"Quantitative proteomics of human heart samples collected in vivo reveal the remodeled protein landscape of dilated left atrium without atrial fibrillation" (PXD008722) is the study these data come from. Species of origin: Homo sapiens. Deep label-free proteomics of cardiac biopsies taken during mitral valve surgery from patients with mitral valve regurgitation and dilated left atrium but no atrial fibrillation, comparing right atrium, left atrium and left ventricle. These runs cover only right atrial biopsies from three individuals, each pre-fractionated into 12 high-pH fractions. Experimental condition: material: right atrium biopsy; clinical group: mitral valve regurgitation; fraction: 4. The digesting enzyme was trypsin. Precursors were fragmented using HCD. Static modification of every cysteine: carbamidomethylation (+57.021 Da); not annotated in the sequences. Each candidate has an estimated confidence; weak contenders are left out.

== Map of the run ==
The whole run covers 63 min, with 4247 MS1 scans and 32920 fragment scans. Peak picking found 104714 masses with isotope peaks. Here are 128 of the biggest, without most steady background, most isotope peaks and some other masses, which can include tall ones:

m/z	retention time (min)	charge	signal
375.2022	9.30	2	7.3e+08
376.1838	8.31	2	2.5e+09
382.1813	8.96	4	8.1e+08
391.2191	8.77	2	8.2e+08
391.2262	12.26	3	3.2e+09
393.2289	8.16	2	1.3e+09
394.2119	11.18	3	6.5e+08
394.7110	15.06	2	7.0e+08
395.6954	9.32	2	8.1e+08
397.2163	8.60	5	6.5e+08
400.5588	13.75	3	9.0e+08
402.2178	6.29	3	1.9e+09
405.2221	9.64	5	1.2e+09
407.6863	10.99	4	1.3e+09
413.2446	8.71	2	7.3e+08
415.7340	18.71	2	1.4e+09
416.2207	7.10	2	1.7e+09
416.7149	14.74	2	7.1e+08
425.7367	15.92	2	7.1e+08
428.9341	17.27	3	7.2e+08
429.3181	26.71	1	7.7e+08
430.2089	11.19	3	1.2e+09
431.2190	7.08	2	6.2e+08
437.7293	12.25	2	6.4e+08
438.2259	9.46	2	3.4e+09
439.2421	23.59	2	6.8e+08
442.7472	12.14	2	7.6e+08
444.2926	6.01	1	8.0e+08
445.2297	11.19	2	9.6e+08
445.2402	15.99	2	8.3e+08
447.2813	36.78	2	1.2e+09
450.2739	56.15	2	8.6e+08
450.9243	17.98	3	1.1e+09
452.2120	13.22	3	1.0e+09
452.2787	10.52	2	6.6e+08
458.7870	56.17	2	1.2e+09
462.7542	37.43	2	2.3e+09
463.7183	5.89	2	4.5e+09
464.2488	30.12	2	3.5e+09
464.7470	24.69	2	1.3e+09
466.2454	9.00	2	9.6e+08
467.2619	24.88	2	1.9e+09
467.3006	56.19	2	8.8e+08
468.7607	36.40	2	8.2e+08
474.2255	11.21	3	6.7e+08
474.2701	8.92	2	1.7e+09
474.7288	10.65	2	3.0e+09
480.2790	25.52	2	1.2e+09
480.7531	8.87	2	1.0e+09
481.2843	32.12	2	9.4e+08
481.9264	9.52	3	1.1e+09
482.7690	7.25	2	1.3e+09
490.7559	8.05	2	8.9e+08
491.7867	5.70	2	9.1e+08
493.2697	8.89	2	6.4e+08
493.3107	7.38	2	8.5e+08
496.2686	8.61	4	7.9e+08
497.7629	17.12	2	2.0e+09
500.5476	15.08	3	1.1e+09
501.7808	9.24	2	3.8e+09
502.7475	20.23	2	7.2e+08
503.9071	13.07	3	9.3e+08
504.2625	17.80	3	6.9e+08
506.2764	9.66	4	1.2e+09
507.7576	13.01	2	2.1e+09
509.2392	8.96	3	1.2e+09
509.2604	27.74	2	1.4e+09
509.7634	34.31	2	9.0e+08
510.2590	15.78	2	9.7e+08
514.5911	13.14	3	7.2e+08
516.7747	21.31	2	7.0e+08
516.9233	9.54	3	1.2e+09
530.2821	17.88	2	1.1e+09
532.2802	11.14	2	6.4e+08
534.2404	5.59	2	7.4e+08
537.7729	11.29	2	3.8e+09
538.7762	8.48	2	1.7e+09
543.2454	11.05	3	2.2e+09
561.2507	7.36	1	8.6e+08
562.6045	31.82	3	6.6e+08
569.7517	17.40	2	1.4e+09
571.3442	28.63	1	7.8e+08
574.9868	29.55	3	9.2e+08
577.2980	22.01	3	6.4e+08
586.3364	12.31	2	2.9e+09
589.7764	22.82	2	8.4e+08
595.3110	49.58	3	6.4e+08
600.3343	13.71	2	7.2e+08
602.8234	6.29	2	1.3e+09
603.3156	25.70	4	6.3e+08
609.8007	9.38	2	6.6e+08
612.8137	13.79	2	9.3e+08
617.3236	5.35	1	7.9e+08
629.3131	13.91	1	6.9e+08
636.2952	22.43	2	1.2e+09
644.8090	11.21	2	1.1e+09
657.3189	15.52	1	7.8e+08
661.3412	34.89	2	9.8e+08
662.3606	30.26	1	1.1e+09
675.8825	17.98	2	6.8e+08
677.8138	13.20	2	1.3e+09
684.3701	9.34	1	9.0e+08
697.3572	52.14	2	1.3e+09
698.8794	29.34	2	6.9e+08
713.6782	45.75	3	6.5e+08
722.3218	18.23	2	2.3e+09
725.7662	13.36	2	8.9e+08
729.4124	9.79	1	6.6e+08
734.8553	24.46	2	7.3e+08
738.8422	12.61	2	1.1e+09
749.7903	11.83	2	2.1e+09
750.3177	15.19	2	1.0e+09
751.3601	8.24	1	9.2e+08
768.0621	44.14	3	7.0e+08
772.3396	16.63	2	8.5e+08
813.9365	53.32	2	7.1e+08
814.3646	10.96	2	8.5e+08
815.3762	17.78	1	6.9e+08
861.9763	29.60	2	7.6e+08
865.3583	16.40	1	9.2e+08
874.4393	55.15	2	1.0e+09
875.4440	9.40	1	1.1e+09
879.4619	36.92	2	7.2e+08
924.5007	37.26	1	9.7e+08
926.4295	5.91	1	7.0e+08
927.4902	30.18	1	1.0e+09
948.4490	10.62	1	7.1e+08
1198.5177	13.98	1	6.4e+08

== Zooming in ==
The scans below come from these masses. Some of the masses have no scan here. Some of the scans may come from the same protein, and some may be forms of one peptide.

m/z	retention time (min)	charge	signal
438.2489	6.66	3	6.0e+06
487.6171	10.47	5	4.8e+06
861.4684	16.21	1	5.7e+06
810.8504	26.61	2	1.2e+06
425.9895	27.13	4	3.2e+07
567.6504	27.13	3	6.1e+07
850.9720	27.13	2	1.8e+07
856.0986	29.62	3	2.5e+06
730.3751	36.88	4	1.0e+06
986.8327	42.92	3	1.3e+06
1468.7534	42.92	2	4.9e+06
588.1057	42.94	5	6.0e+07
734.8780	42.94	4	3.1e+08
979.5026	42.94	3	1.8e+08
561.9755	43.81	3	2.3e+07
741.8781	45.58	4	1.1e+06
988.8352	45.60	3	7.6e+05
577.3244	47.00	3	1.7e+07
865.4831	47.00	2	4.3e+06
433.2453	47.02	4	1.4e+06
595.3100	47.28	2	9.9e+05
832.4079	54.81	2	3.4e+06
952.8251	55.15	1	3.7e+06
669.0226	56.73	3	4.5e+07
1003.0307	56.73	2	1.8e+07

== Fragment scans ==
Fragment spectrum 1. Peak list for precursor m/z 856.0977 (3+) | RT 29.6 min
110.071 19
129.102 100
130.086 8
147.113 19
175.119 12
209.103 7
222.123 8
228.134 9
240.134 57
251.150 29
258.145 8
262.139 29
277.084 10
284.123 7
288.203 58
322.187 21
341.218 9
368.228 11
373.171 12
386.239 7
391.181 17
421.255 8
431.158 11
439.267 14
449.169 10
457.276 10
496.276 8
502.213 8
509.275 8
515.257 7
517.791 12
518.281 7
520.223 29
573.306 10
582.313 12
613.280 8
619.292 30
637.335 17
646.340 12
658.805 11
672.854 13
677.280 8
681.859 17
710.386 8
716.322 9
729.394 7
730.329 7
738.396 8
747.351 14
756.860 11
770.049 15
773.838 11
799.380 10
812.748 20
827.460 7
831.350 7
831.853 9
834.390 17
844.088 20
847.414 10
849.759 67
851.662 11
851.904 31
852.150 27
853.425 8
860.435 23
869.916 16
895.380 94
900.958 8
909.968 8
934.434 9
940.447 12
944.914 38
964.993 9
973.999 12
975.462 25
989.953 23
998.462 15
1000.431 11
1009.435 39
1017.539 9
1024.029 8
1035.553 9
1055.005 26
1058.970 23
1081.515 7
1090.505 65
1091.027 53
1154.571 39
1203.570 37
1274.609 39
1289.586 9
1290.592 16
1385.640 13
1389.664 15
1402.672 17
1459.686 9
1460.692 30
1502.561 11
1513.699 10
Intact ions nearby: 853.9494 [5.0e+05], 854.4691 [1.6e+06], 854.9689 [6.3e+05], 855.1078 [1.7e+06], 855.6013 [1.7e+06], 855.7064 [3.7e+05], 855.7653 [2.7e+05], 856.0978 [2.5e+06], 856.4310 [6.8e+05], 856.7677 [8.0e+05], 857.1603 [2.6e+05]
Fragment ions:
mz,ion
147.11,y1
262.14,y2
391.18,y3
520.22,y4
619.29,y5
747.35,y6
860.44,y7
975.46,y8
1203.57,y10
1274.61,y11
1402.67,y12
834.39,y14^2
869.92,y15^2
934.43,y16^2
998.46,y17^2
1055.01,y18^2
1154.57,y20^2
770.05,y20^3
812.75,y21^3
258.15,b2
386.24,b3
457.28,b4
827.46,b7
1035.55,b9
518.28,b9^2
582.31,b10^2
646.34,b11^2
681.86,b12^2
738.40,b13^2
853.43,b15^2
909.97,b16^2
974.00,b17^2
129.10,y1-H2O
130.09,y1-NH3
373.17,y3-H2O
502.21,y4-H2O
730.33,y6-NH3
1385.64,y12-NH3
1513.70,y13-NH3
756.86,y13-H2O^2
989.95,y17-NH3^2
1081.52,y19-H2O^2
240.13,b2-H2O
368.23,b3-H2O
439.27,b4-H2O
1017.54,b9-H2O
509.28,b9-H2O^2
573.31,b10-H2O^2
637.34,b11-H2O^2
672.85,b12-H2O^2
729.39,b13-H2O^2
900.96,b16-H2O^2
964.99,b17-H2O^2
849.76,precursor-H2O^3
209.10,int. AH
228.13,int. QV
341.22,int. LQV
110.07,H immonium
Best candidate: EKKALQEAHQQALDDLQVEEDK with an M+1 precursor (confident, 99%)
Source protein: Myosin-6 (MYH6, P13533)

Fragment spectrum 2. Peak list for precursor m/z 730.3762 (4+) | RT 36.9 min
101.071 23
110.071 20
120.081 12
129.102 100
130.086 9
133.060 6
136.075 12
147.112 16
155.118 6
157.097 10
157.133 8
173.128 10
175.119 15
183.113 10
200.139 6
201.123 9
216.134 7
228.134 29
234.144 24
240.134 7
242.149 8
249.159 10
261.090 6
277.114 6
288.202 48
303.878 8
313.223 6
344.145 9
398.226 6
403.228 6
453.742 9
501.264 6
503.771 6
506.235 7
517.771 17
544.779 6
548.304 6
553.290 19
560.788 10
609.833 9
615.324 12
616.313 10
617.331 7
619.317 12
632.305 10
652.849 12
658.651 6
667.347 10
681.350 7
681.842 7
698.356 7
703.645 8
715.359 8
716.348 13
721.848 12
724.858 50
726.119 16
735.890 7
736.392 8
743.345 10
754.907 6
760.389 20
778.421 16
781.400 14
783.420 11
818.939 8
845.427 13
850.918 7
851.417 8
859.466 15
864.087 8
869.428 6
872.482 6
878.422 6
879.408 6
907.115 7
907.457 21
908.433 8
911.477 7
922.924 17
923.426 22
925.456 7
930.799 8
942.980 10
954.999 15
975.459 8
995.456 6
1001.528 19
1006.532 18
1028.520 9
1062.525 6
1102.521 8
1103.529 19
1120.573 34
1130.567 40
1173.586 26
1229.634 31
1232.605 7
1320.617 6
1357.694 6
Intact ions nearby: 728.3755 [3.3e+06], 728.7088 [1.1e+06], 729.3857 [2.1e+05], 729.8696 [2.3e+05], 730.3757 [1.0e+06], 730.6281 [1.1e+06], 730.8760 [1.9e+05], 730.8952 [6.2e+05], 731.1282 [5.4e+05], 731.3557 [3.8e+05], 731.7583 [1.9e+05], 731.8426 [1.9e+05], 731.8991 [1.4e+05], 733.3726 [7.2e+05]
Fragment ions:
mz,ion
147.11,y1
234.14,y2
548.30,y5
872.48,y8
1001.53,y9
501.26,y9^2
1130.57,y10
1229.63,y11
615.32,y11^2
1357.69,y12
735.89,y13^2
850.92,y15^2
907.46,y16^2
942.98,y17^2
869.43,y23^3
907.12,y24^3
930.80,y25^3
698.36,y25^4
200.14,b2
313.22,b3
778.42,b7
453.74,b8^2
517.77,b9^2
553.29,b10^2
609.83,b11^2
667.35,b12^2
724.86,b13^2
781.40,b14^2
845.43,b15^2
129.10,y1-H2O
130.09,y1-NH3
216.13,y2-H2O
1062.53,y19-NH3^2
183.11,b2-NH3
544.78,b10-NH3^2
716.35,b13-NH3^2
726.12,precursor-NH3^4
344.15,int. LDD
101.07,Q immonium
110.07,H immonium
736.39,y13^2 isotope
851.42,y15^2 isotope
Best candidate: KALQEAHQQALDDLQVEED[Dehydrated]KVNSLSK (fairly confident, 85%)
Source protein: Myosin-6 (MYH6, P13533)

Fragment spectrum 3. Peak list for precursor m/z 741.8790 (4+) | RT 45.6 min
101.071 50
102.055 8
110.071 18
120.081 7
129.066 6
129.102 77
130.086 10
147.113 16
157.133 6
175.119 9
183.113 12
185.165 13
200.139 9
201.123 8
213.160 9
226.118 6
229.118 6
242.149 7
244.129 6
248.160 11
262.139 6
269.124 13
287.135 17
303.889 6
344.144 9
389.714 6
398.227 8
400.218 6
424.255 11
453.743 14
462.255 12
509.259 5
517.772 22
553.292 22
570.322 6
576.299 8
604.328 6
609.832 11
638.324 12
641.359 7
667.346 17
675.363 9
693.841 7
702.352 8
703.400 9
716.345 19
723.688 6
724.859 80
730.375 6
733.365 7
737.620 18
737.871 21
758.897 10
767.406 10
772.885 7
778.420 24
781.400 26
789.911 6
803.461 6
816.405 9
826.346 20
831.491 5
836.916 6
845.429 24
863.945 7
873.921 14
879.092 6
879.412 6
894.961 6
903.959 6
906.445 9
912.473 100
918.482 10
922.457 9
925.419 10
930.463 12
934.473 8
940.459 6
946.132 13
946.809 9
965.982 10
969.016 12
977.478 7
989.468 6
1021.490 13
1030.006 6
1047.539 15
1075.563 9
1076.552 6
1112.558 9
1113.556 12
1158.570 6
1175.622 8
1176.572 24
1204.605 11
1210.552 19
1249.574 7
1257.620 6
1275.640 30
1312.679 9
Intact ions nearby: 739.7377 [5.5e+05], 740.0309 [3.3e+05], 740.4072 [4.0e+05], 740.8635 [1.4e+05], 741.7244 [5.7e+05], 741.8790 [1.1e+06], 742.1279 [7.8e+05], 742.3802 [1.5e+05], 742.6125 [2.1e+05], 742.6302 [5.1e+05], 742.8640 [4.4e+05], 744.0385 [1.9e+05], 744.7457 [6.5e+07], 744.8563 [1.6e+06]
Against scan 2, this peptide measures about 46.01 Da heavier. The peaks in common include scan 2's b9^2, b10^2, b11^2, b12^2, b13^2, b14^2, b15^2 and y1. Shifted by that mass, divided by the ion's charge: scan 2's y8 to 918.48, y9 to 1047.54, y10 to 1176.57, y11 to 1275.64, y11^2 to 638.32.
Fragment ions:
mz,ion
147.11,y1
262.14,y2
462.26,y4
576.30,y5
675.36,y6
803.46,y7
918.48,y8
1047.54,y9
1176.57,y10
1275.64,y11
638.32,y11^2
702.35,y12^2
758.90,y13^2
816.41,y14^2
873.92,y15^2
930.46,y16^2
965.98,y17^2
1030.01,y18^2
922.46,y24^3
946.13,y25^3
200.14,b2
570.32,b5
641.36,b6
778.42,b7
389.71,b7^2
453.74,b8^2
517.77,b9^2
553.29,b10^2
609.83,b11^2
667.35,b12^2
724.86,b13^2
781.40,b14^2
845.43,b15^2
894.96,b16^2
129.10,y1-H2O
130.09,y1-NH3
244.13,y2-H2O
1158.57,y10-H2O
1257.62,y11-H2O
693.84,y12-NH3^2
1021.49,y18-NH3^2
183.11,b2-NH3
424.26,b4-NH3
509.26,b9-NH3^2
716.35,b13-NH3^2
772.89,b14-NH3^2
836.92,b15-NH3^2
737.62,precursor-NH3^4
201.12,int. SL
229.12,int. LD
242.15,int. LQ
344.14,int. LDD
101.07,Q immonium
102.06,E immonium
110.07,H immonium
737.87,precursor-NH3^4 isotope
Best candidate: KALQEAHQQALDDLQVEEDKVNSLS[Formyl]K (fairly confident, 90%)
Source protein: Myosin-6 (MYH6, P13533)

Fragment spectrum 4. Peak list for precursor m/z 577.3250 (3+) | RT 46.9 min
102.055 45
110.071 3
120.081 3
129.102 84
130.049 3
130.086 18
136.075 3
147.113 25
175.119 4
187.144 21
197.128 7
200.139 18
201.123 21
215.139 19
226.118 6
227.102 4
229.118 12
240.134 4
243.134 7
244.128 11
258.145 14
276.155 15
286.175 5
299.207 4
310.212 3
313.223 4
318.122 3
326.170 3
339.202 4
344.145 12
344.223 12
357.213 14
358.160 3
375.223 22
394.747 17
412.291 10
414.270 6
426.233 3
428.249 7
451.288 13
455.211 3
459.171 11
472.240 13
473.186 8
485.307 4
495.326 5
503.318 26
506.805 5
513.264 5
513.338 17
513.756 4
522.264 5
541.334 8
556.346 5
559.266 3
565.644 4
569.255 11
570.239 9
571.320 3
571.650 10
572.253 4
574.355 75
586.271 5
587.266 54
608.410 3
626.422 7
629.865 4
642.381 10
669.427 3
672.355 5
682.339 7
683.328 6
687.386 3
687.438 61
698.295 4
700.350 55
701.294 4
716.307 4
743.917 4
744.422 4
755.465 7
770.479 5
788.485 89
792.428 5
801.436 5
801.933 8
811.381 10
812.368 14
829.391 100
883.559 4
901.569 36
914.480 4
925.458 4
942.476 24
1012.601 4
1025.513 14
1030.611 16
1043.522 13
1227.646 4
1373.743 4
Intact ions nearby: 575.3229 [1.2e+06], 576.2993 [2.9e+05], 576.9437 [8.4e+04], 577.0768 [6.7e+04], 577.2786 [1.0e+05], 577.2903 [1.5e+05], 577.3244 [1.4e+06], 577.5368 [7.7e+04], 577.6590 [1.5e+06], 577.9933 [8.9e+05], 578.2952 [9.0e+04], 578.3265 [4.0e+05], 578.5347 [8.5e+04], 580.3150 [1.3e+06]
Fragment ions:
mz,ion
147.11,y1
276.16,y2
375.22,y3
503.32,y4
574.36,y5
687.44,y6
344.22,y6^2
788.49,y7
394.75,y7^2
901.57,y8
451.29,y8^2
1030.61,y9
629.87,y11^2
1373.74,y12
743.92,y13^2
801.44,y14^2
244.13,b2
357.21,b3
472.24,b4
587.27,b5
700.35,b6
829.39,b7
942.48,b8
1043.52,b9
522.26,b9^2
1227.65,b11
792.43,b14^2
129.10,y1-H2O
130.09,y1-NH3
258.15,y2-H2O
485.31,y4-H2O
556.35,y5-H2O
669.43,y6-H2O
770.48,y7-H2O
883.56,y8-H2O
1012.60,y9-H2O
506.81,y9-H2O^2
226.12,b2-H2O
227.10,b2-NH3
339.20,b3-H2O
455.21,b4-NH3
569.26,b5-H2O
570.24,b5-NH3
682.34,b6-H2O
683.33,b6-NH3
811.38,b7-H2O
812.37,b7-NH3
925.46,b8-NH3
1025.51,b9-H2O
513.26,b9-H2O^2
513.76,b9-NH3^2
672.36,a6
914.48,a8
571.32,precursor-H2O^3
571.65,precursor-NH3^3
187.14,int. LT-CO
197.13,int. LT-H2O
200.14,int. AK
201.12,int. DI-CO
215.14,int. LT
229.12,int. DI
243.13,int. LE
286.18,int. TLA
299.21,int. AKV
313.22,int. LAK
344.15,int. DID
358.16,int. DLE
412.29,int. LAKV
414.27,int. TLAK
428.25,int. AKVE
459.17,int. DIDD
473.19,int. DDLE
102.06,E immonium
744.42,y13^2 isotope
801.93,y14^2 isotope
Best candidate: KDIDDLELTLAKVEK (confident, 99%)
Source protein: Myosin-6 (MYH6, P13533) (or a close relative)

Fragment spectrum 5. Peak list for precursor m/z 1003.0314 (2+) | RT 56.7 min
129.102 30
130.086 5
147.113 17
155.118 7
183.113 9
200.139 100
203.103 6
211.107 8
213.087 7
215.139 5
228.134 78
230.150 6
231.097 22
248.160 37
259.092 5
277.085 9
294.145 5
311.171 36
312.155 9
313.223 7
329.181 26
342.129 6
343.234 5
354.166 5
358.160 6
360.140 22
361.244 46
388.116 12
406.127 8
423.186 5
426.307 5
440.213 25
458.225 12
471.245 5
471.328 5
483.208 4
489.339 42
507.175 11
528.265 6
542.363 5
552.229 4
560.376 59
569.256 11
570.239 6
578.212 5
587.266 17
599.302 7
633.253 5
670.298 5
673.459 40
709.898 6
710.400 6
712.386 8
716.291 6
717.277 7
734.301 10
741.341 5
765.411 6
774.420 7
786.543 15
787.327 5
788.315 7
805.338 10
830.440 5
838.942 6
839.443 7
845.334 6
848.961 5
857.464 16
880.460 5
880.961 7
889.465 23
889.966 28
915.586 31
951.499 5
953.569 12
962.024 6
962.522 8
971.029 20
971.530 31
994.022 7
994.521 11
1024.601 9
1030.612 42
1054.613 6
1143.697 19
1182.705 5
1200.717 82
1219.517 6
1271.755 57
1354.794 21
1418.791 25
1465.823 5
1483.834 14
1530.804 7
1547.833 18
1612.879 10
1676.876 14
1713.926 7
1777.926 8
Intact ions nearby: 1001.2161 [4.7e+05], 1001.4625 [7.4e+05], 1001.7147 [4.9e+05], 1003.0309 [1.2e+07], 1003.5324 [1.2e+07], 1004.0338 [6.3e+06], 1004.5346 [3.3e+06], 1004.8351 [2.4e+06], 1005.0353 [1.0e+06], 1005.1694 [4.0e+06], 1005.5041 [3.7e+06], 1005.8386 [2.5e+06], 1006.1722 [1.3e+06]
Fragment ions:
mz,ion
147.11,y1
248.16,y2
361.24,y3
489.34,y4
560.38,y5
673.46,y6
786.54,y7
915.59,y8
1030.61,y9
1143.70,y10
1200.72,y11
1271.76,y12
1418.79,y13
709.90,y13^2
1547.83,y14
774.42,y14^2
1676.88,y15
838.94,y15^2
1777.93,y16
889.47,y16^2
228.13,b2
329.18,b3
458.23,b4
587.27,b5
734.30,b6
805.34,b7
1219.52,b11
129.10,y1-H2O
130.09,y1-NH3
230.15,y2-H2O
343.23,y3-H2O
471.33,y4-H2O
542.36,y5-H2O
1182.71,y11-H2O
1354.79,y13-CH4SO
1483.83,y14-CH4SO
1530.80,y14-NH3
765.41,y14-H2O^2
1612.88,y15-CH4SO
1713.93,y16-CH4SO
857.46,y16-CH4SO^2
880.46,y16-H2O^2
211.11,b2-NH3
311.17,b3-H2O
312.16,b3-NH3
440.21,b4-H2O
569.26,b5-H2O
570.24,b5-NH3
716.29,b6-H2O
717.28,b6-NH3
741.34,b7-CH4SO
787.33,b7-H2O
788.32,b7-NH3
845.33,b8-NH3
200.14,a2
971.03,precursor-CH4SO^2
994.02,precursor-H2O^2
994.52,precursor-NH3^2
203.10,int. TE-CO
213.09,int. TE-H2O
215.14,int. LT
231.10,int. TE
259.09,int. EE
277.09,int. EM[Oxidation]
313.22,int. IAK
342.13,int. TEE-H2O
358.16,int. LDE
360.14,int. TEE
388.12,int. EEM[Oxidation]-H2O
406.13,int. EEM[Oxidation]
426.31,int. IIAK
471.25,int. LDEI
507.18,int. TEEM[Oxidation]
710.40,y13^2 isotope
839.44,y15^2 isotope
880.96,y16-H2O^2 isotope
889.97,y16^2 isotope
971.53,precursor-CH4SO^2 isotope
Best candidate: NLTEEM[Oxidation]AGLDEIIAKLTK (confident, 99%)
Source protein: Myosin-6 (MYH6, P13533) (or a close relative)

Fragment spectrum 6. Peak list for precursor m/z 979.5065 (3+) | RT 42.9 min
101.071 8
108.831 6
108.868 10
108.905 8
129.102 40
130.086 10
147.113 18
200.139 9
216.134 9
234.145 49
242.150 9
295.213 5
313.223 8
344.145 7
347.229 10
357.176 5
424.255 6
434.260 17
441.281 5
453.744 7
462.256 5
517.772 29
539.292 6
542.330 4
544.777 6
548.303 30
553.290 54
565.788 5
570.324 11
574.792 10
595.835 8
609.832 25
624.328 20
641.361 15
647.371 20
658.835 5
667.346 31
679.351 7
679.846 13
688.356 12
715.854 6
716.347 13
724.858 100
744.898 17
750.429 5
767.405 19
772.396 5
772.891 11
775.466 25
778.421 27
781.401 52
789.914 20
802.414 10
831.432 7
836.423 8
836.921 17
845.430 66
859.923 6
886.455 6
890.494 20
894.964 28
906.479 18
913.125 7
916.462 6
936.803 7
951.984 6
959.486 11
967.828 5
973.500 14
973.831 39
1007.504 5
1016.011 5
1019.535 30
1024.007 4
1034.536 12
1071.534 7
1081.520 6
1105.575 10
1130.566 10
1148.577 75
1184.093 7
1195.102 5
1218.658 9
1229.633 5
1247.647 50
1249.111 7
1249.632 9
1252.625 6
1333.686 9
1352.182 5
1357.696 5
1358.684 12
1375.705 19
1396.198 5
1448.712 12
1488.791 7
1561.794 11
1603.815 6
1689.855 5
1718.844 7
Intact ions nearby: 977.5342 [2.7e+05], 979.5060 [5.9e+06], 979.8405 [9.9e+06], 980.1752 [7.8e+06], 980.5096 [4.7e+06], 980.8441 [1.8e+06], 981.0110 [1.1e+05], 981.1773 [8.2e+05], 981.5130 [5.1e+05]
Relative to scan 2, the neutral mass is about 18.02 Da heavier. Recurring here: scan 2's b11^2, b12^2, b13^2, b14^2, b15^2, y1, y2 and y5. Shifted by that mass, divided by the ion's charge: scan 2's y8 to 890.49, y9 to 1019.54, y10 to 1148.58, y11 to 1247.65, y11^2 to 624.33.
Fragment ions:
mz,ion
147.11,y1
234.15,y2
347.23,y3
434.26,y4
548.30,y5
647.37,y6
775.47,y7
890.49,y8
1019.54,y9
1148.58,y10
574.79,y10^2
1247.65,y11
624.33,y11^2
1375.71,y12
688.36,y12^2
1488.79,y13
744.90,y13^2
1603.82,y14
802.41,y14^2
1718.84,y15
859.92,y15^2
916.46,y16^2
951.98,y17^2
1016.01,y18^2
1184.09,y21^2
913.13,y24^3
936.80,y25^3
200.14,b2
313.22,b3
441.28,b4
570.32,b5
641.36,b6
778.42,b7
906.48,b8
453.74,b8^2
1034.54,b9
517.77,b9^2
1105.58,b10
553.29,b10^2
1218.66,b11
609.83,b11^2
1333.69,b12
667.35,b12^2
1448.71,b13
724.86,b13^2
1561.79,b14
781.40,b14^2
1689.86,b15
845.43,b15^2
894.96,b16^2
959.49,b17^2
1024.01,b18^2
1081.52,b19^2
1195.10,b21^2
1352.18,b24^2
129.10,y1-H2O
130.09,y1-NH3
216.13,y2-H2O
1130.57,y10-H2O
565.79,y10-H2O^2
1229.63,y11-H2O
1357.70,y12-H2O
1358.68,y12-NH3
679.35,y12-H2O^2
679.85,y12-NH3^2
1007.50,y18-NH3^2
1071.53,y19-NH3^2
1396.20,y25-NH3^2
295.21,b3-H2O
424.26,b4-NH3
544.78,b10-NH3^2
658.84,b12-NH3^2
715.85,b13-H2O^2
716.35,b13-NH3^2
772.40,b14-H2O^2
772.89,b14-NH3^2
836.42,b15-H2O^2
836.92,b15-NH3^2
886.46,b16-NH3^2
542.33,a5
750.43,a7
973.50,precursor-H2O^3
973.83,precursor-NH3^3
242.15,int. LQ
344.15,int. LDD
357.18,int. DLQ
101.07,Q immonium
Best candidate: KALQEAHQQALDDLQVEEDKVNSLSK (confident, 99%)
Source protein: Myosin-6 (MYH6, P13533)

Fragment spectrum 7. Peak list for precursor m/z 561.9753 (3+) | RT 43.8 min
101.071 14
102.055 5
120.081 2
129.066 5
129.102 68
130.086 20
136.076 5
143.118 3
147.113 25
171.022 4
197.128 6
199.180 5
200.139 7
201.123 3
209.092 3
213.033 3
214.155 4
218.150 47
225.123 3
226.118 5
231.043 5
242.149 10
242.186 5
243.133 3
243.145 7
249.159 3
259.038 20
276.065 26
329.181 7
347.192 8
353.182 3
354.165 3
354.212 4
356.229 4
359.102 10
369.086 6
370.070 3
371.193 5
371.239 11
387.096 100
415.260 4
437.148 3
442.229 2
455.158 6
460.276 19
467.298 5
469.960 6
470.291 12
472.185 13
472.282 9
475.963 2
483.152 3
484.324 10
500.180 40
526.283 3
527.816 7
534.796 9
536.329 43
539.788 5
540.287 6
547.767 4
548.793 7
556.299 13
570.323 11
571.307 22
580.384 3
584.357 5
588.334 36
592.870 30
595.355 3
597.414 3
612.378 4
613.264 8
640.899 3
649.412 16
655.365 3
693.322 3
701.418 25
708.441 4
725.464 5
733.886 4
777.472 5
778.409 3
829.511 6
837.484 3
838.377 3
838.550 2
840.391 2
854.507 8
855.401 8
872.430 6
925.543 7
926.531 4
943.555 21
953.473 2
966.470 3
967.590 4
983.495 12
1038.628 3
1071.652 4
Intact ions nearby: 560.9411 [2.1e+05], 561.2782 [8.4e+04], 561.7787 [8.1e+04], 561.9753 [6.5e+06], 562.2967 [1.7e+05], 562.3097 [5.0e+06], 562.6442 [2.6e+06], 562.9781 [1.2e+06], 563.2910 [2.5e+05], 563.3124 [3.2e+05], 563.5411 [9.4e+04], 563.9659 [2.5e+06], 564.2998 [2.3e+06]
Fragment ions:
mz,ion
147.11,y1
218.15,y2
347.19,y3
460.28,y4
588.33,y5
701.42,y6
829.51,y7
415.26,y7^2
943.56,y8
472.28,y8^2
1071.65,y9
536.33,y9^2
592.87,y10^2
649.41,y11^2
470.29,y12^3
276.07,b2
387.10,b3
500.18,b4
613.26,b5
855.40,b7
983.50,b8
548.79,b9^2
733.89,b12^2
129.10,y1-H2O
130.09,y1-NH3
200.14,y2-H2O
201.12,y2-NH3
329.18,y3-H2O
570.32,y5-H2O
571.31,y5-NH3
925.54,y8-H2O
926.53,y8-NH3
527.82,y9-NH3^2
584.36,y10-NH3^2
640.90,y11-NH3^2
369.09,b3-H2O
370.07,b3-NH3
483.15,b4-NH3
838.38,b7-NH3
966.47,b8-NH3
539.79,b9-H2O^2
359.10,a3
472.19,a4
556.30,precursor-NH3^3
197.13,int. Q[Ammonia-loss]L-CO
214.16,int. IQ-CO
225.12,int. Q[Ammonia-loss]L
242.15,int. IQ
242.19,int. IK
243.13,int. LE
243.15,int. KN
353.18,int. QLE-H2O
356.23,int. IKN
371.19,int. QLE
371.24,int. KNK
442.23,int. QLEA
484.32,int. IKNK
101.07,Q immonium
102.06,E immonium
540.29,b9-H2O^2 isotope
Best candidate: CDQ[Ammonia-loss]LIKNKIQLEAK (leaning, 75%)
Source protein: Myosin-6 (MYH6, P13533) (or a close relative), if the peptide is right

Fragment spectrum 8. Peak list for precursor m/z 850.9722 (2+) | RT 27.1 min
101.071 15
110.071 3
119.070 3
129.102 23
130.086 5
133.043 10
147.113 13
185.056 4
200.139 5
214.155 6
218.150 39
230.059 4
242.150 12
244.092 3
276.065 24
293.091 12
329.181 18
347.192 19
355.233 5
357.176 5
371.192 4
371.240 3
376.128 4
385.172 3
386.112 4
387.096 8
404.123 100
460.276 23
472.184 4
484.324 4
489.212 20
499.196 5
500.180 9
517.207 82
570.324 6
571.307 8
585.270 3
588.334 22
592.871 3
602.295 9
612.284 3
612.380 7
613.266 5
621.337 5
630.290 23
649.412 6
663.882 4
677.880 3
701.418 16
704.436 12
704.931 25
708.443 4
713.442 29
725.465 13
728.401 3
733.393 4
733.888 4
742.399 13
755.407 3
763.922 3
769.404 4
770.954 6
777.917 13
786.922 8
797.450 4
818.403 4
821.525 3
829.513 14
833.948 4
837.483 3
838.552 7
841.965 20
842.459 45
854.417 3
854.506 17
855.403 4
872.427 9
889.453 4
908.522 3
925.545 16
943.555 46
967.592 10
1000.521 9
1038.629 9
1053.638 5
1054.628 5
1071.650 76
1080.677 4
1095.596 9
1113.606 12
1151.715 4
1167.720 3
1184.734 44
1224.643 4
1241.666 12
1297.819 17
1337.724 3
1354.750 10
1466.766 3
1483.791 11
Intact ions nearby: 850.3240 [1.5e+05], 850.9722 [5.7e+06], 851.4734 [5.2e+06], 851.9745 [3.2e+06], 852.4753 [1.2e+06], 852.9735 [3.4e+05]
Fragment ions:
mz,ion
147.11,y1
218.15,y2
347.19,y3
460.28,y4
588.33,y5
701.42,y6
829.51,y7
943.56,y8
1071.65,y9
1184.73,y10
592.87,y10^2
1297.82,y11
649.41,y11^2
713.44,y12^2
770.95,y13^2
276.07,b2
404.12,b3
517.21,b4
630.29,b5
872.43,b7
1000.52,b8
1113.61,b9
1241.67,b10
621.34,b10^2
1354.75,b11
677.88,b11^2
1483.79,b12
742.40,b12^2
777.92,b13^2
129.10,y1-H2O
130.09,y1-NH3
200.14,y2-H2O
329.18,y3-H2O
570.32,y5-H2O
571.31,y5-NH3
925.55,y8-H2O
1053.64,y9-H2O
1054.63,y9-NH3
704.44,y12-H2O^2
704.93,y12-NH3^2
386.11,b3-H2O
387.10,b3-NH3
499.20,b4-H2O
500.18,b4-NH3
612.28,b5-H2O
613.27,b5-NH3
854.42,b7-H2O
855.40,b7-NH3
1095.60,b9-H2O
1224.64,b10-NH3
1337.72,b11-NH3
1466.77,b12-NH3
733.39,b12-H2O^2
733.89,b12-NH3^2
769.40,b13-NH3^2
133.04,a1
376.13,a3
489.21,a4
602.30,a5
841.97,precursor-H2O^2
842.46,precursor-NH3^2
214.16,int. QL-CO
242.15,int. QL
244.09,int. DQ
355.23,int. QLI
357.18,int. DQL
371.19,int. QLE
371.24,int. KNK
484.32,int. IKNK
101.07,Q immonium
Best candidate: CDQLIKNKIQLEAK (confident, 99%)
Source protein: Myosin-6 (MYH6, P13533) (or a close relative)

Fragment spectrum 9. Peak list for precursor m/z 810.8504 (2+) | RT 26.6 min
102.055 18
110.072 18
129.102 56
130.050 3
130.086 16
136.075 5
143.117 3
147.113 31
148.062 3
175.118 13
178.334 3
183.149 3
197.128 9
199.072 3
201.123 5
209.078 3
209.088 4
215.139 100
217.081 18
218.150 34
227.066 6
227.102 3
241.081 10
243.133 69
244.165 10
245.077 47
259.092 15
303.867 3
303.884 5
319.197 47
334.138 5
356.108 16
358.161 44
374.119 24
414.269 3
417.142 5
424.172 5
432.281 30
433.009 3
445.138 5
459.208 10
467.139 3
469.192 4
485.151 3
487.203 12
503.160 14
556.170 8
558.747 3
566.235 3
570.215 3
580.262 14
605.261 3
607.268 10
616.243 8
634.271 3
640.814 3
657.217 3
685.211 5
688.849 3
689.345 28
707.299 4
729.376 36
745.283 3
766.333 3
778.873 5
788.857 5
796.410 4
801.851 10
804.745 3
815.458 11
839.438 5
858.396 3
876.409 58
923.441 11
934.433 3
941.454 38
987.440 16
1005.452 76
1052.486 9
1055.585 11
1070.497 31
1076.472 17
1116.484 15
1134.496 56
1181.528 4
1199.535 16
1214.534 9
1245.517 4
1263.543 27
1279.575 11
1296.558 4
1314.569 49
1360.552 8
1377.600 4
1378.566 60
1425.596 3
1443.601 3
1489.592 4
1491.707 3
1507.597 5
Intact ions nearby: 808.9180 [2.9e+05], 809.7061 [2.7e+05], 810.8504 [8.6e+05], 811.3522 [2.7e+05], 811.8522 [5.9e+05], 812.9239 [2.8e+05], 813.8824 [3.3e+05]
Fragment ions:
mz,ion
147.11,y1
218.15,y2
319.20,y3
432.28,y4
729.38,y7
876.41,y8
1005.45,y9
1134.50,y10
1263.54,y11
1378.57,y12
1507.60,y13
243.13,b2
358.16,b3
487.20,b4
616.24,b5
745.28,b6
129.10,y1-H2O
130.09,y1-NH3
201.12,y2-NH3
414.27,y4-H2O
858.40,y8-H2O
941.45,y9-CH4SO
987.44,y9-H2O
1070.50,y10-CH4SO
1116.48,y10-H2O
558.75,y10-H2O^2
1199.54,y11-CH4SO
1245.52,y11-H2O
1314.57,y12-CH4SO
1360.55,y12-H2O
1443.60,y13-CH4SO
1489.59,y13-H2O
469.19,b4-H2O
215.14,a2
459.21,a4
801.85,precursor-H2O^2
217.08,int. ED-CO
227.07,int. ED-H2O
241.08,int. EE-H2O
245.08,int. ED
259.09,int. EE
356.11,int. EDE-H2O
374.12,int. EDE
445.14,int. EM[Oxidation]N[Ammonia-loss]A
503.16,int. EDEE
102.06,E immonium
Best candidate: LEDEEEM[Oxidation]N[Ammonia-loss]AELTAK (leaning, 70%)
Source protein: Myosin-6 (MYH6, P13533) (or a close relative), if the peptide is right

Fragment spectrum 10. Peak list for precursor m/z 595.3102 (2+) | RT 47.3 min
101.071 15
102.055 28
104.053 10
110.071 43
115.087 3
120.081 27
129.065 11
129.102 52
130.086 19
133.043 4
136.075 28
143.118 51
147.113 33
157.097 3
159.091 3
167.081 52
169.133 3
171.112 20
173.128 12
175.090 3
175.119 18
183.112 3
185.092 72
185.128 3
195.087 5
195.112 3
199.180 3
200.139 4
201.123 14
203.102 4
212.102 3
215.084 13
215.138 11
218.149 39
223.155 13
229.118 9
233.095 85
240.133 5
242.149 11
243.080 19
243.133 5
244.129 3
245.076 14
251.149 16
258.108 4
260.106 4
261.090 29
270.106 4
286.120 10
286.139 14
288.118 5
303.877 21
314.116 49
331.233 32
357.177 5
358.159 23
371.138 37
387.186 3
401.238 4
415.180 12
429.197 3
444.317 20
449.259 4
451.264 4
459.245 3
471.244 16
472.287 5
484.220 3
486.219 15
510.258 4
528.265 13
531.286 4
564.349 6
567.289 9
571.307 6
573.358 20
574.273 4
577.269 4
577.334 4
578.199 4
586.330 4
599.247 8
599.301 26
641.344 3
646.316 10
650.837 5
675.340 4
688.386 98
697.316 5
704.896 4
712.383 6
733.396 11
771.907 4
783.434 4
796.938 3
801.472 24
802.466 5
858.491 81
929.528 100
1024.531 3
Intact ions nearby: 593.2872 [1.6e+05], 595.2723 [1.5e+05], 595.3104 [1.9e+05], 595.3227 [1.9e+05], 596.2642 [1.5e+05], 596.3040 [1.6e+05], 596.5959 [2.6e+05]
Fragment ions:
mz,ion
147.11,y1
218.15,y2
331.23,y3
444.32,y4
573.36,y5
688.39,y6
801.47,y7
401.24,y7^2
858.49,y8
929.53,y9
261.09,b2
129.10,y1-H2O
130.09,y1-NH3
200.14,y2-H2O
201.12,y2-NH3
243.08,b2-H2O
314.12,b3-H2O
371.14,b4-H2O
484.22,b5-H2O
599.25,b6-H2O
102.06,a1
233.10,a2
101.07,int. AG-CO
129.07,int. AG
143.12,int. GL-CO
171.11,int. GL
185.13,int. IA
215.14,int. EI-CO
229.12,int. LD
242.15,int. AGL
243.13,int. EI
245.08,int. DE
260.11,int. MAG
286.14,int. GLD
357.18,int. AGLD
358.16,int. LDE
415.18,int. GLDE
471.24,int. LDEI
104.05,M immonium
Best candidate: EMAGLDEIIAK (confident, 99%)
Source protein: Myosin-6 (MYH6, P13533) (or a close relative)

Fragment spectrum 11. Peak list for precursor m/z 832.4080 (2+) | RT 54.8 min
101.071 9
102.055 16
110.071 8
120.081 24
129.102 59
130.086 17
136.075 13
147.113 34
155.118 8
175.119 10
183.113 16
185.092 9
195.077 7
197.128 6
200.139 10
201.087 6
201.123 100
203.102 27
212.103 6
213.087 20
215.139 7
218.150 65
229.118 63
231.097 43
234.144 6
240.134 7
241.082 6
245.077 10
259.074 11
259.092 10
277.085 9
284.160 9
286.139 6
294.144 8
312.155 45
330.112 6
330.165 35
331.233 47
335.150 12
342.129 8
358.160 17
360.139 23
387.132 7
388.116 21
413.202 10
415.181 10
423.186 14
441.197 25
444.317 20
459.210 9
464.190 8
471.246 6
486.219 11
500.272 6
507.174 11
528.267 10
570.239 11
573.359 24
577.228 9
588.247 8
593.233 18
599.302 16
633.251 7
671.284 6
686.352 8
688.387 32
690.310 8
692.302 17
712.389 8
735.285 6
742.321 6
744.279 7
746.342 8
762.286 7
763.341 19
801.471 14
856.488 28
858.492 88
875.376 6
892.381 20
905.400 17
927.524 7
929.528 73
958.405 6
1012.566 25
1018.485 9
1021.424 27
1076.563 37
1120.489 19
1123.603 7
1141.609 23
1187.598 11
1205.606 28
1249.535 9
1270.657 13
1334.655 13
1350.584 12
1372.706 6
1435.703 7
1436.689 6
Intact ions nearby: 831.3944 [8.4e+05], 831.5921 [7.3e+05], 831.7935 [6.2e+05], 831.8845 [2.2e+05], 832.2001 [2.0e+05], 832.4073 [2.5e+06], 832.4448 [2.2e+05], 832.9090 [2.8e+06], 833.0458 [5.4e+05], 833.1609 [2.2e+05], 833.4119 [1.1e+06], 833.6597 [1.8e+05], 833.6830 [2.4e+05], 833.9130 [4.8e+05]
Compared with scan 10, the neutral mass is about 474.20 Da heavier. The peaks in common include that scan's y2, y3, y4, y5, y6, y7, y8 and y9. Shifted by that mass: scan 10's b2 to 735.29 (b6 here).
Fragment ions:
mz,ion
147.11,y1
218.15,y2
331.23,y3
444.32,y4
573.36,y5
688.39,y6
801.47,y7
858.49,y8
929.53,y9
1076.56,y10
1205.61,y11
1334.66,y12
1435.70,y13
229.12,b2
330.17,b3
459.21,b4
588.25,b5
735.29,b6
129.10,y1-H2O
130.09,y1-NH3
200.14,y2-H2O
1012.57,y10-CH4SO
1141.61,y11-CH4SO
1187.60,y11-H2O
1270.66,y12-CH4SO
312.16,b3-H2O
441.20,b4-H2O
570.24,b5-H2O
671.28,b6-CH4SO
742.32,b7-CH4SO
201.12,a2
197.13,int. LT-H2O
203.10,int. TE-CO
213.09,int. TE-H2O
215.14,int. LT
231.10,int. TE
241.08,int. EE-H2O
245.08,int. DE
259.07,int. EM[Oxidation]-H2O
259.09,int. EE
277.09,int. EM[Oxidation]
286.14,int. GLD
342.13,int. TEE-H2O
358.16,int. LDE
360.14,int. TEE
415.18,int. GLDE
471.25,int. LDEI
507.17,int. TEEM[Oxidation]
102.06,E immonium
Best candidate: N[Deamidated]LTEEM[Oxidation]AGLDEIIAK (confident, 99%)
Source protein: Myosin-6 (MYH6, P13533) (or a close relative)

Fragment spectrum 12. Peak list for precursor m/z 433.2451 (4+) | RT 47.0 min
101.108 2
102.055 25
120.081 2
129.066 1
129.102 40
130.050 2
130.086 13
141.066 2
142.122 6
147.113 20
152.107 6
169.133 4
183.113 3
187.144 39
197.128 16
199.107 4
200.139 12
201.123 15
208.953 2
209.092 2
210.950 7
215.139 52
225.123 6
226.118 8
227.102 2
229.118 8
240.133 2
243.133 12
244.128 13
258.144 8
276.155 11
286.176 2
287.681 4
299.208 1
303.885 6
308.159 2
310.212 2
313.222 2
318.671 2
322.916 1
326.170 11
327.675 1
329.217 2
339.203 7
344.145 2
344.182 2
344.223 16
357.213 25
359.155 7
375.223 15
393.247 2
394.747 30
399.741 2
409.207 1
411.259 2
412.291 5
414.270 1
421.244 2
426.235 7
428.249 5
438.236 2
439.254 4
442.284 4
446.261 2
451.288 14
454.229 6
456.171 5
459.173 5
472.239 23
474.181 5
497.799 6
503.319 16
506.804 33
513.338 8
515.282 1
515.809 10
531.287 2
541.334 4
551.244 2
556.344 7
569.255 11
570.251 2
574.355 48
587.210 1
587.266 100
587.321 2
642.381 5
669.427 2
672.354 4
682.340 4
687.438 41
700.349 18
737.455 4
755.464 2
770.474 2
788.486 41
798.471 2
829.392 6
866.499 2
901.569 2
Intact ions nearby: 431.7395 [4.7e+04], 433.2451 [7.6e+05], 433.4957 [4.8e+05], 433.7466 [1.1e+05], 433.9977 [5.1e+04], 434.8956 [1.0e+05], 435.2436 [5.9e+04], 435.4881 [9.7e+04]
Same neutral mass as scan 4, at another charge and at about the same time. The peaks in common include scan 4's y4, y5, y6, y6^2, y7, y7^2, y8 and y8^2.
Fragment ions:
mz,ion
147.11,y1
276.16,y2
375.22,y3
503.32,y4
574.36,y5
287.68,y5^2
687.44,y6
344.22,y6^2
788.49,y7
394.75,y7^2
901.57,y8
451.29,y8^2
515.81,y9^2
244.13,b2
357.21,b3
472.24,b4
587.27,b5
700.35,b6
829.39,b7
129.10,y1-H2O
130.09,y1-NH3
258.14,y2-H2O
556.34,y5-H2O
669.43,y6-H2O
770.47,y7-H2O
442.28,y8-H2O^2
506.80,y9-H2O^2
226.12,b2-H2O
227.10,b2-NH3
339.20,b3-H2O
454.23,b4-H2O
569.26,b5-H2O
682.34,b6-H2O
101.11,a1
329.22,a3
672.35,a6
187.14,int. LT-CO
197.13,int. LT-H2O
200.14,int. AK
201.12,int. DI-CO
215.14,int. LT
225.12,int. LE-H2O
229.12,int. DI
243.13,int. LE
286.18,int. TLA
299.21,int. AKV
313.22,int. LAK
326.17,int. ELT-H2O
344.15,int. DID
344.18,int. ELT
412.29,int. LAKV
414.27,int. TLAK
428.25,int. AKVE
459.17,int. DIDD
102.06,E immonium
Best candidate: KDIDDLELTLAKVEK (confident, 99%)
Source protein: Myosin-6 (MYH6, P13533) (or a close relative)

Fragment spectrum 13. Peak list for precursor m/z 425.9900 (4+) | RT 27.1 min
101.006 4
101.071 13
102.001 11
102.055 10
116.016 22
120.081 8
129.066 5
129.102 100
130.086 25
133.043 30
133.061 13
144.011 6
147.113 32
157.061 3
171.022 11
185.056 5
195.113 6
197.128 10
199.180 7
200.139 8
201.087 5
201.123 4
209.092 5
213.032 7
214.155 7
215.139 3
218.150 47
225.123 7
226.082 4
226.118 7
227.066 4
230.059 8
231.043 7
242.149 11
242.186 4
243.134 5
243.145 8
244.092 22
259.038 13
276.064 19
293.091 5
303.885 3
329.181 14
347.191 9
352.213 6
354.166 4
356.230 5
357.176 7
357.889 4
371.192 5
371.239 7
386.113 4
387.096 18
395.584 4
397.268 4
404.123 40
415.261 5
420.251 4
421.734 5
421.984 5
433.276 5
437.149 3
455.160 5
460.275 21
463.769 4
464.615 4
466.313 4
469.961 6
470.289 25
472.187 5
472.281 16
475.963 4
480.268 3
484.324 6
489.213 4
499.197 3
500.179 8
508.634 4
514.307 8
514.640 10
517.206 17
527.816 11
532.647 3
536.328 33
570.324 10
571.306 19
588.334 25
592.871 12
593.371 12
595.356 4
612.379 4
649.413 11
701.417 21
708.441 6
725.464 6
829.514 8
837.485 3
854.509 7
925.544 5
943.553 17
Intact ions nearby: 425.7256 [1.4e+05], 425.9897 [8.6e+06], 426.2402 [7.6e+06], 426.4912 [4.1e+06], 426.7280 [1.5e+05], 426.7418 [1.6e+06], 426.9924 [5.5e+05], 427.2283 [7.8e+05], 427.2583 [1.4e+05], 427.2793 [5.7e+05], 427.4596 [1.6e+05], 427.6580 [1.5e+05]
Same neutral mass as scan 8, in a different charge state and at about the same time. Recurring here: scan 8's y3, y4, y5, y6, y7, y8, y10^2 and y11^2.
Fragment ions:
mz,ion
147.11,y1
218.15,y2
347.19,y3
460.28,y4
588.33,y5
701.42,y6
829.51,y7
415.26,y7^2
943.55,y8
472.28,y8^2
536.33,y9^2
357.89,y9^3
592.87,y10^2
395.58,y10^3
649.41,y11^2
433.28,y11^3
475.96,y12^3
514.31,y13^3
276.06,b2
404.12,b3
517.21,b4
129.10,y1-H2O
130.09,y1-NH3
200.14,y2-H2O
201.12,y2-NH3
329.18,y3-H2O
570.32,y5-H2O
571.31,y5-NH3
925.54,y8-H2O
463.77,y8-NH3^2
527.82,y9-NH3^2
386.11,b3-H2O
387.10,b3-NH3
499.20,b4-H2O
500.18,b4-NH3
133.04,a1
489.21,a4
421.73,precursor-NH3^4
201.09,int. EA
214.16,int. QL-CO
215.14,int. LE-CO
225.12,int. LE-H2O
242.15,int. QL
242.19,int. IK
243.13,int. LE
243.15,int. KN
244.09,int. DQ
356.23,int. IKN
357.18,int. DQL
371.19,int. QLE
371.24,int. KNK
484.32,int. IKNK
101.07,Q immonium
102.06,E immonium
421.98,precursor-NH3^4 isotope
514.64,y13^3 isotope
593.37,y10^2 isotope
Best candidate: CDQLIKNKIQLEAK (confident, 99%)
Source protein: Myosin-6 (MYH6, P13533) (or a close relative)

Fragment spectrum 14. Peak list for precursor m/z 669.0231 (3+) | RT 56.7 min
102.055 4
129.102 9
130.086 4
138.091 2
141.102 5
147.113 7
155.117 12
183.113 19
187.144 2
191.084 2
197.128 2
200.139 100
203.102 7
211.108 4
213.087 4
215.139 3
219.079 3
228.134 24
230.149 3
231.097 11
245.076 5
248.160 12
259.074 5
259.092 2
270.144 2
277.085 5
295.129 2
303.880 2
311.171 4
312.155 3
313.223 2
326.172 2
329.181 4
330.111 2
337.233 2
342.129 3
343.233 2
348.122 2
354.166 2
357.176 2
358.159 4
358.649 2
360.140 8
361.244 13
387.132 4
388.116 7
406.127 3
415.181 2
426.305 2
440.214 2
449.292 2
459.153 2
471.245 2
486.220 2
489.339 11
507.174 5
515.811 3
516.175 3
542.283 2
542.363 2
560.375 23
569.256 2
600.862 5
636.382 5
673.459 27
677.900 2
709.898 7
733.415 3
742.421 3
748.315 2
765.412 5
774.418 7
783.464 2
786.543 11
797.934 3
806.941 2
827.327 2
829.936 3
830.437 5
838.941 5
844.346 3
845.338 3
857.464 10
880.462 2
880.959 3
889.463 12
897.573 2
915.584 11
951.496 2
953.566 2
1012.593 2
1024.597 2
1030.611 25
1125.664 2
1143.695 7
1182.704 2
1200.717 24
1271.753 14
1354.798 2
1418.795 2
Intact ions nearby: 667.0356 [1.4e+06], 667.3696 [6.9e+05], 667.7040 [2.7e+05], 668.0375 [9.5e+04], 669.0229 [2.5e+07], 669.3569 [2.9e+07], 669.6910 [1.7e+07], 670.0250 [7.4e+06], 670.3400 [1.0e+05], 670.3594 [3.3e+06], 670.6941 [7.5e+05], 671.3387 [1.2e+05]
The same neutral mass as scan 5, at another charge and at about the same time. Shared peaks include scan 5's y10, y11, y12, y13, y13^2, y14^2, y15^2 and y16^2.
Fragment ions:
mz,ion
147.11,y1
248.16,y2
361.24,y3
489.34,y4
560.38,y5
673.46,y6
337.23,y6^2
786.54,y7
915.58,y8
1030.61,y9
515.81,y9^2
1143.70,y10
1200.72,y11
600.86,y11^2
1271.75,y12
636.38,y12^2
1418.80,y13
709.90,y13^2
774.42,y14^2
838.94,y15^2
889.46,y16^2
228.13,b2
329.18,b3
129.10,y1-H2O
130.09,y1-NH3
230.15,y2-H2O
343.23,y3-H2O
542.36,y5-H2O
897.57,y8-H2O
449.29,y8-H2O^2
1012.59,y9-H2O
1182.70,y11-H2O
1354.80,y13-CH4SO
677.90,y13-CH4SO^2
742.42,y14-CH4SO^2
765.41,y14-H2O^2
806.94,y15-CH4SO^2
829.94,y15-H2O^2
857.46,y16-CH4SO^2
880.46,y16-H2O^2
880.96,y16-NH3^2
211.11,b2-NH3
311.17,b3-H2O
312.16,b3-NH3
440.21,b4-H2O
569.26,b5-H2O
844.35,b8-H2O
845.34,b8-NH3
200.14,a2
187.14,int. LT-CO
191.08,int. M[Oxidation]A-CO
197.13,int. LT-H2O
203.10,int. TE-CO
213.09,int. TE-H2O
215.14,int. LT
219.08,int. M[Oxidation]A
231.10,int. TE
245.08,int. DE
259.07,int. EM[Oxidation]-H2O
259.09,int. EE
277.09,int. EM[Oxidation]
313.22,int. IAK
330.11,int. EM[Oxidation]A-H2O
342.13,int. TEE-H2O
348.12,int. EM[Oxidation]A
357.18,int. AGLD
358.16,int. LDE
360.14,int. TEE
388.12,int. EEM[Oxidation]-H2O
406.13,int. EEM[Oxidation]
415.18,int. GLDE
426.31,int. IIAK
471.25,int. LDEI
507.17,int. TEEM[Oxidation]
102.06,E immonium
830.44,y15-H2O^2 isotope
Best candidate: NLTEEM[Oxidation]AGLDEIIAKLTK (confident, 99%)
Source protein: Myosin-6 (MYH6, P13533) (or a close relative)

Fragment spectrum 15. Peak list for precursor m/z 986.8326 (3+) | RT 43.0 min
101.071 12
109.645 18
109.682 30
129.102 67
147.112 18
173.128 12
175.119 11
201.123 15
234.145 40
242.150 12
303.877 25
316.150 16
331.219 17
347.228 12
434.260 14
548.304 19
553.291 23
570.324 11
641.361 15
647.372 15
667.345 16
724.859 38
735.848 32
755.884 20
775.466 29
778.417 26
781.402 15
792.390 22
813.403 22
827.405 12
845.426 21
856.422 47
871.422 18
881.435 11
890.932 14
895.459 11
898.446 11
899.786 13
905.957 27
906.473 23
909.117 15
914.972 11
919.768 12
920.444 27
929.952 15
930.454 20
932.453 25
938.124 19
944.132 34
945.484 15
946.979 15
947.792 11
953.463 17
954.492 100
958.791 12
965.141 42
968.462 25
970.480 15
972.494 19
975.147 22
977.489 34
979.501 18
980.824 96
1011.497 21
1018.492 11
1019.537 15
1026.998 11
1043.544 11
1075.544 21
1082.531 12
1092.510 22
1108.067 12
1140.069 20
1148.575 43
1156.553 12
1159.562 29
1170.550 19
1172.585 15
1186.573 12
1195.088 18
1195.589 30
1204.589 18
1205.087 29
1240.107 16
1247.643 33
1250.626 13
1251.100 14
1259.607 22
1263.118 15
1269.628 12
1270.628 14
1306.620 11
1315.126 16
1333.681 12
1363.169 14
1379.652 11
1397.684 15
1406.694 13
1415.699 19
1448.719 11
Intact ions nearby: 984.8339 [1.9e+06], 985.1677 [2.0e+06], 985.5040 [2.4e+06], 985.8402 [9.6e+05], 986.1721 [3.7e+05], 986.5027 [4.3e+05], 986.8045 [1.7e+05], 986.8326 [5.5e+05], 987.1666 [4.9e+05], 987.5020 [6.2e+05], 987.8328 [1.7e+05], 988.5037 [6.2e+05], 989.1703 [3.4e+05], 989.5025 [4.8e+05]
Fragment ions: nothing assigned
Best candidate: none found

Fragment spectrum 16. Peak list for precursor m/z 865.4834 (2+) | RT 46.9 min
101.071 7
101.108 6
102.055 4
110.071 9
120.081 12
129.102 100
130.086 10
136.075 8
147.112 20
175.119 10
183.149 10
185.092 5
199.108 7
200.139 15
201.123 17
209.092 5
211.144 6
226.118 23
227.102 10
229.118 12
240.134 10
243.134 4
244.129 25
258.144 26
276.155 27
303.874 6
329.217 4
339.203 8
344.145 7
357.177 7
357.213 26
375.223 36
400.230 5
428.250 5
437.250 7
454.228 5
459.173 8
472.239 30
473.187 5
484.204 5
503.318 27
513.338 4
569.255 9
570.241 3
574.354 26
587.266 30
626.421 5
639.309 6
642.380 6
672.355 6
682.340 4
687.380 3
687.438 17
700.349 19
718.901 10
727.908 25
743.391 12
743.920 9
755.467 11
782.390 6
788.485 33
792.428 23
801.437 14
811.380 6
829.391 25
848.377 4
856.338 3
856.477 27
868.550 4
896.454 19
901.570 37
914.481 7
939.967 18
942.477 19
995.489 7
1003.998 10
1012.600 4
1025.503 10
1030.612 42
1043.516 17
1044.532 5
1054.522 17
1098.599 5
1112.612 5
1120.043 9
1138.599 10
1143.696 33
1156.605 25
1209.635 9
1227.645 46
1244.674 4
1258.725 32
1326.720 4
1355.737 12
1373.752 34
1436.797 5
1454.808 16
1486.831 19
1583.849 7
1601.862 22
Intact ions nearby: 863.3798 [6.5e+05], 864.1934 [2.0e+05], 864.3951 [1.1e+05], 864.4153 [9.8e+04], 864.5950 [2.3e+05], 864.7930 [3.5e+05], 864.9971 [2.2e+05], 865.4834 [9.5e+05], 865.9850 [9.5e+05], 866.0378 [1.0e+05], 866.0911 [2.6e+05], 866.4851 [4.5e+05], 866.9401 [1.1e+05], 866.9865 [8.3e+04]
The same neutral mass as scan 4, at another charge and at about the same time. Shared peaks include scan 4's y5, y6, y7, y8, y9, y12, y13^2 and y14^2.
Fragment ions:
mz,ion
147.11,y1
276.16,y2
375.22,y3
503.32,y4
574.35,y5
687.44,y6
788.49,y7
901.57,y8
1030.61,y9
1143.70,y10
1258.73,y11
1373.75,y12
687.38,y12^2
1486.83,y13
743.92,y13^2
1601.86,y14
801.44,y14^2
244.13,b2
357.21,b3
472.24,b4
587.27,b5
700.35,b6
829.39,b7
942.48,b8
1043.52,b9
1156.61,b10
1227.65,b11
1355.74,b12
1454.81,b13
727.91,b13^2
1583.85,b14
792.43,b14^2
129.10,y1-H2O
130.09,y1-NH3
258.14,y2-H2O
1012.60,y9-H2O
226.12,b2-H2O
227.10,b2-NH3
339.20,b3-H2O
454.23,b4-H2O
569.26,b5-H2O
570.24,b5-NH3
682.34,b6-H2O
811.38,b7-H2O
1138.60,b10-H2O
1209.64,b11-H2O
1436.80,b13-H2O
718.90,b13-H2O^2
101.11,a1
329.22,a3
672.36,a6
914.48,a8
856.48,precursor-H2O^2
200.14,int. AK
201.12,int. DI-CO
229.12,int. DI
243.13,int. LE
344.15,int. DID
428.25,int. AKVE
459.17,int. DIDD
473.19,int. DDLE
102.06,E immonium
Best candidate: KDIDDLELTLAKVEK (confident, 99%)
Source protein: Myosin-6 (MYH6, P13533) (or a close relative)

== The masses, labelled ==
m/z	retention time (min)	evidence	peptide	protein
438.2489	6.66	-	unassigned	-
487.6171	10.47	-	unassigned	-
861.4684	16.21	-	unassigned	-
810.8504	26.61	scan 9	LEDEEEM[Oxidation]N[Ammonia-loss]AELTAK (uncertain)	MYH6 (or a close relative), if the peptide is right
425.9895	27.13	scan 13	CDQLIKNKIQLEAK	MYH6 (or a close relative)
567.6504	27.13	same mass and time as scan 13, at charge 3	CDQLIKNKIQLEAK	MYH6 (or a close relative)
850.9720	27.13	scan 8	CDQLIKNKIQLEAK	MYH6 (or a close relative)
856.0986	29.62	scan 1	EKKALQEAHQQALDDLQVEEDK with an M+1 precursor	MYH6
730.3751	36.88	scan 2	KALQEAHQQALDDLQVEED[Dehydrated]KVNSLSK	MYH6
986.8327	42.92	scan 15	unassigned	-
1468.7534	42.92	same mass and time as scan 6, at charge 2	KALQEAHQQALDDLQVEEDKVNSLSK	MYH6
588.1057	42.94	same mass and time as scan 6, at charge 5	KALQEAHQQALDDLQVEEDKVNSLSK	MYH6
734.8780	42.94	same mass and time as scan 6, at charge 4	KALQEAHQQALDDLQVEEDKVNSLSK	MYH6
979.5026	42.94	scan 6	KALQEAHQQALDDLQVEEDKVNSLSK	MYH6
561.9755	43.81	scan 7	CDQ[Ammonia-loss]LIKNKIQLEAK (uncertain)	MYH6 (or a close relative), if the peptide is right
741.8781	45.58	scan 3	KALQEAHQQALDDLQVEEDKVNSLS[Formyl]K	MYH6
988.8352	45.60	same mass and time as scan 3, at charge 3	KALQEAHQQALDDLQVEEDKVNSLS[Formyl]K	MYH6
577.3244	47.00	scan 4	KDIDDLELTLAKVEK	MYH6 (or a close relative)
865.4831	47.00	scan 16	KDIDDLELTLAKVEK	MYH6 (or a close relative)
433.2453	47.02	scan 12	KDIDDLELTLAKVEK	MYH6 (or a close relative)
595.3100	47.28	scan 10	EMAGLDEIIAK	MYH6 (or a close relative)
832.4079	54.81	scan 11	N[Deamidated]LTEEM[Oxidation]AGLDEIIAK	MYH6 (or a close relative)
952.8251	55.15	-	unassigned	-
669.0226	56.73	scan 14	NLTEEM[Oxidation]AGLDEIIAKLTK	MYH6 (or a close relative)
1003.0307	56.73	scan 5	NLTEEM[Oxidation]AGLDEIIAKLTK	MYH6 (or a close relative)

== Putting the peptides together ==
- Scans 1, 2, 3, 4, 5, 6, 8, 10, 11, 12, 13, 14 and 16: 7 peptides of Myosin-6 (MYH6, P13533). These scans cover residues 907-920, 954-968 and 979-1024 of its 1939 residues. 5 of the peptides could also come from a close relative. Scans 7 and 9 may belong here too.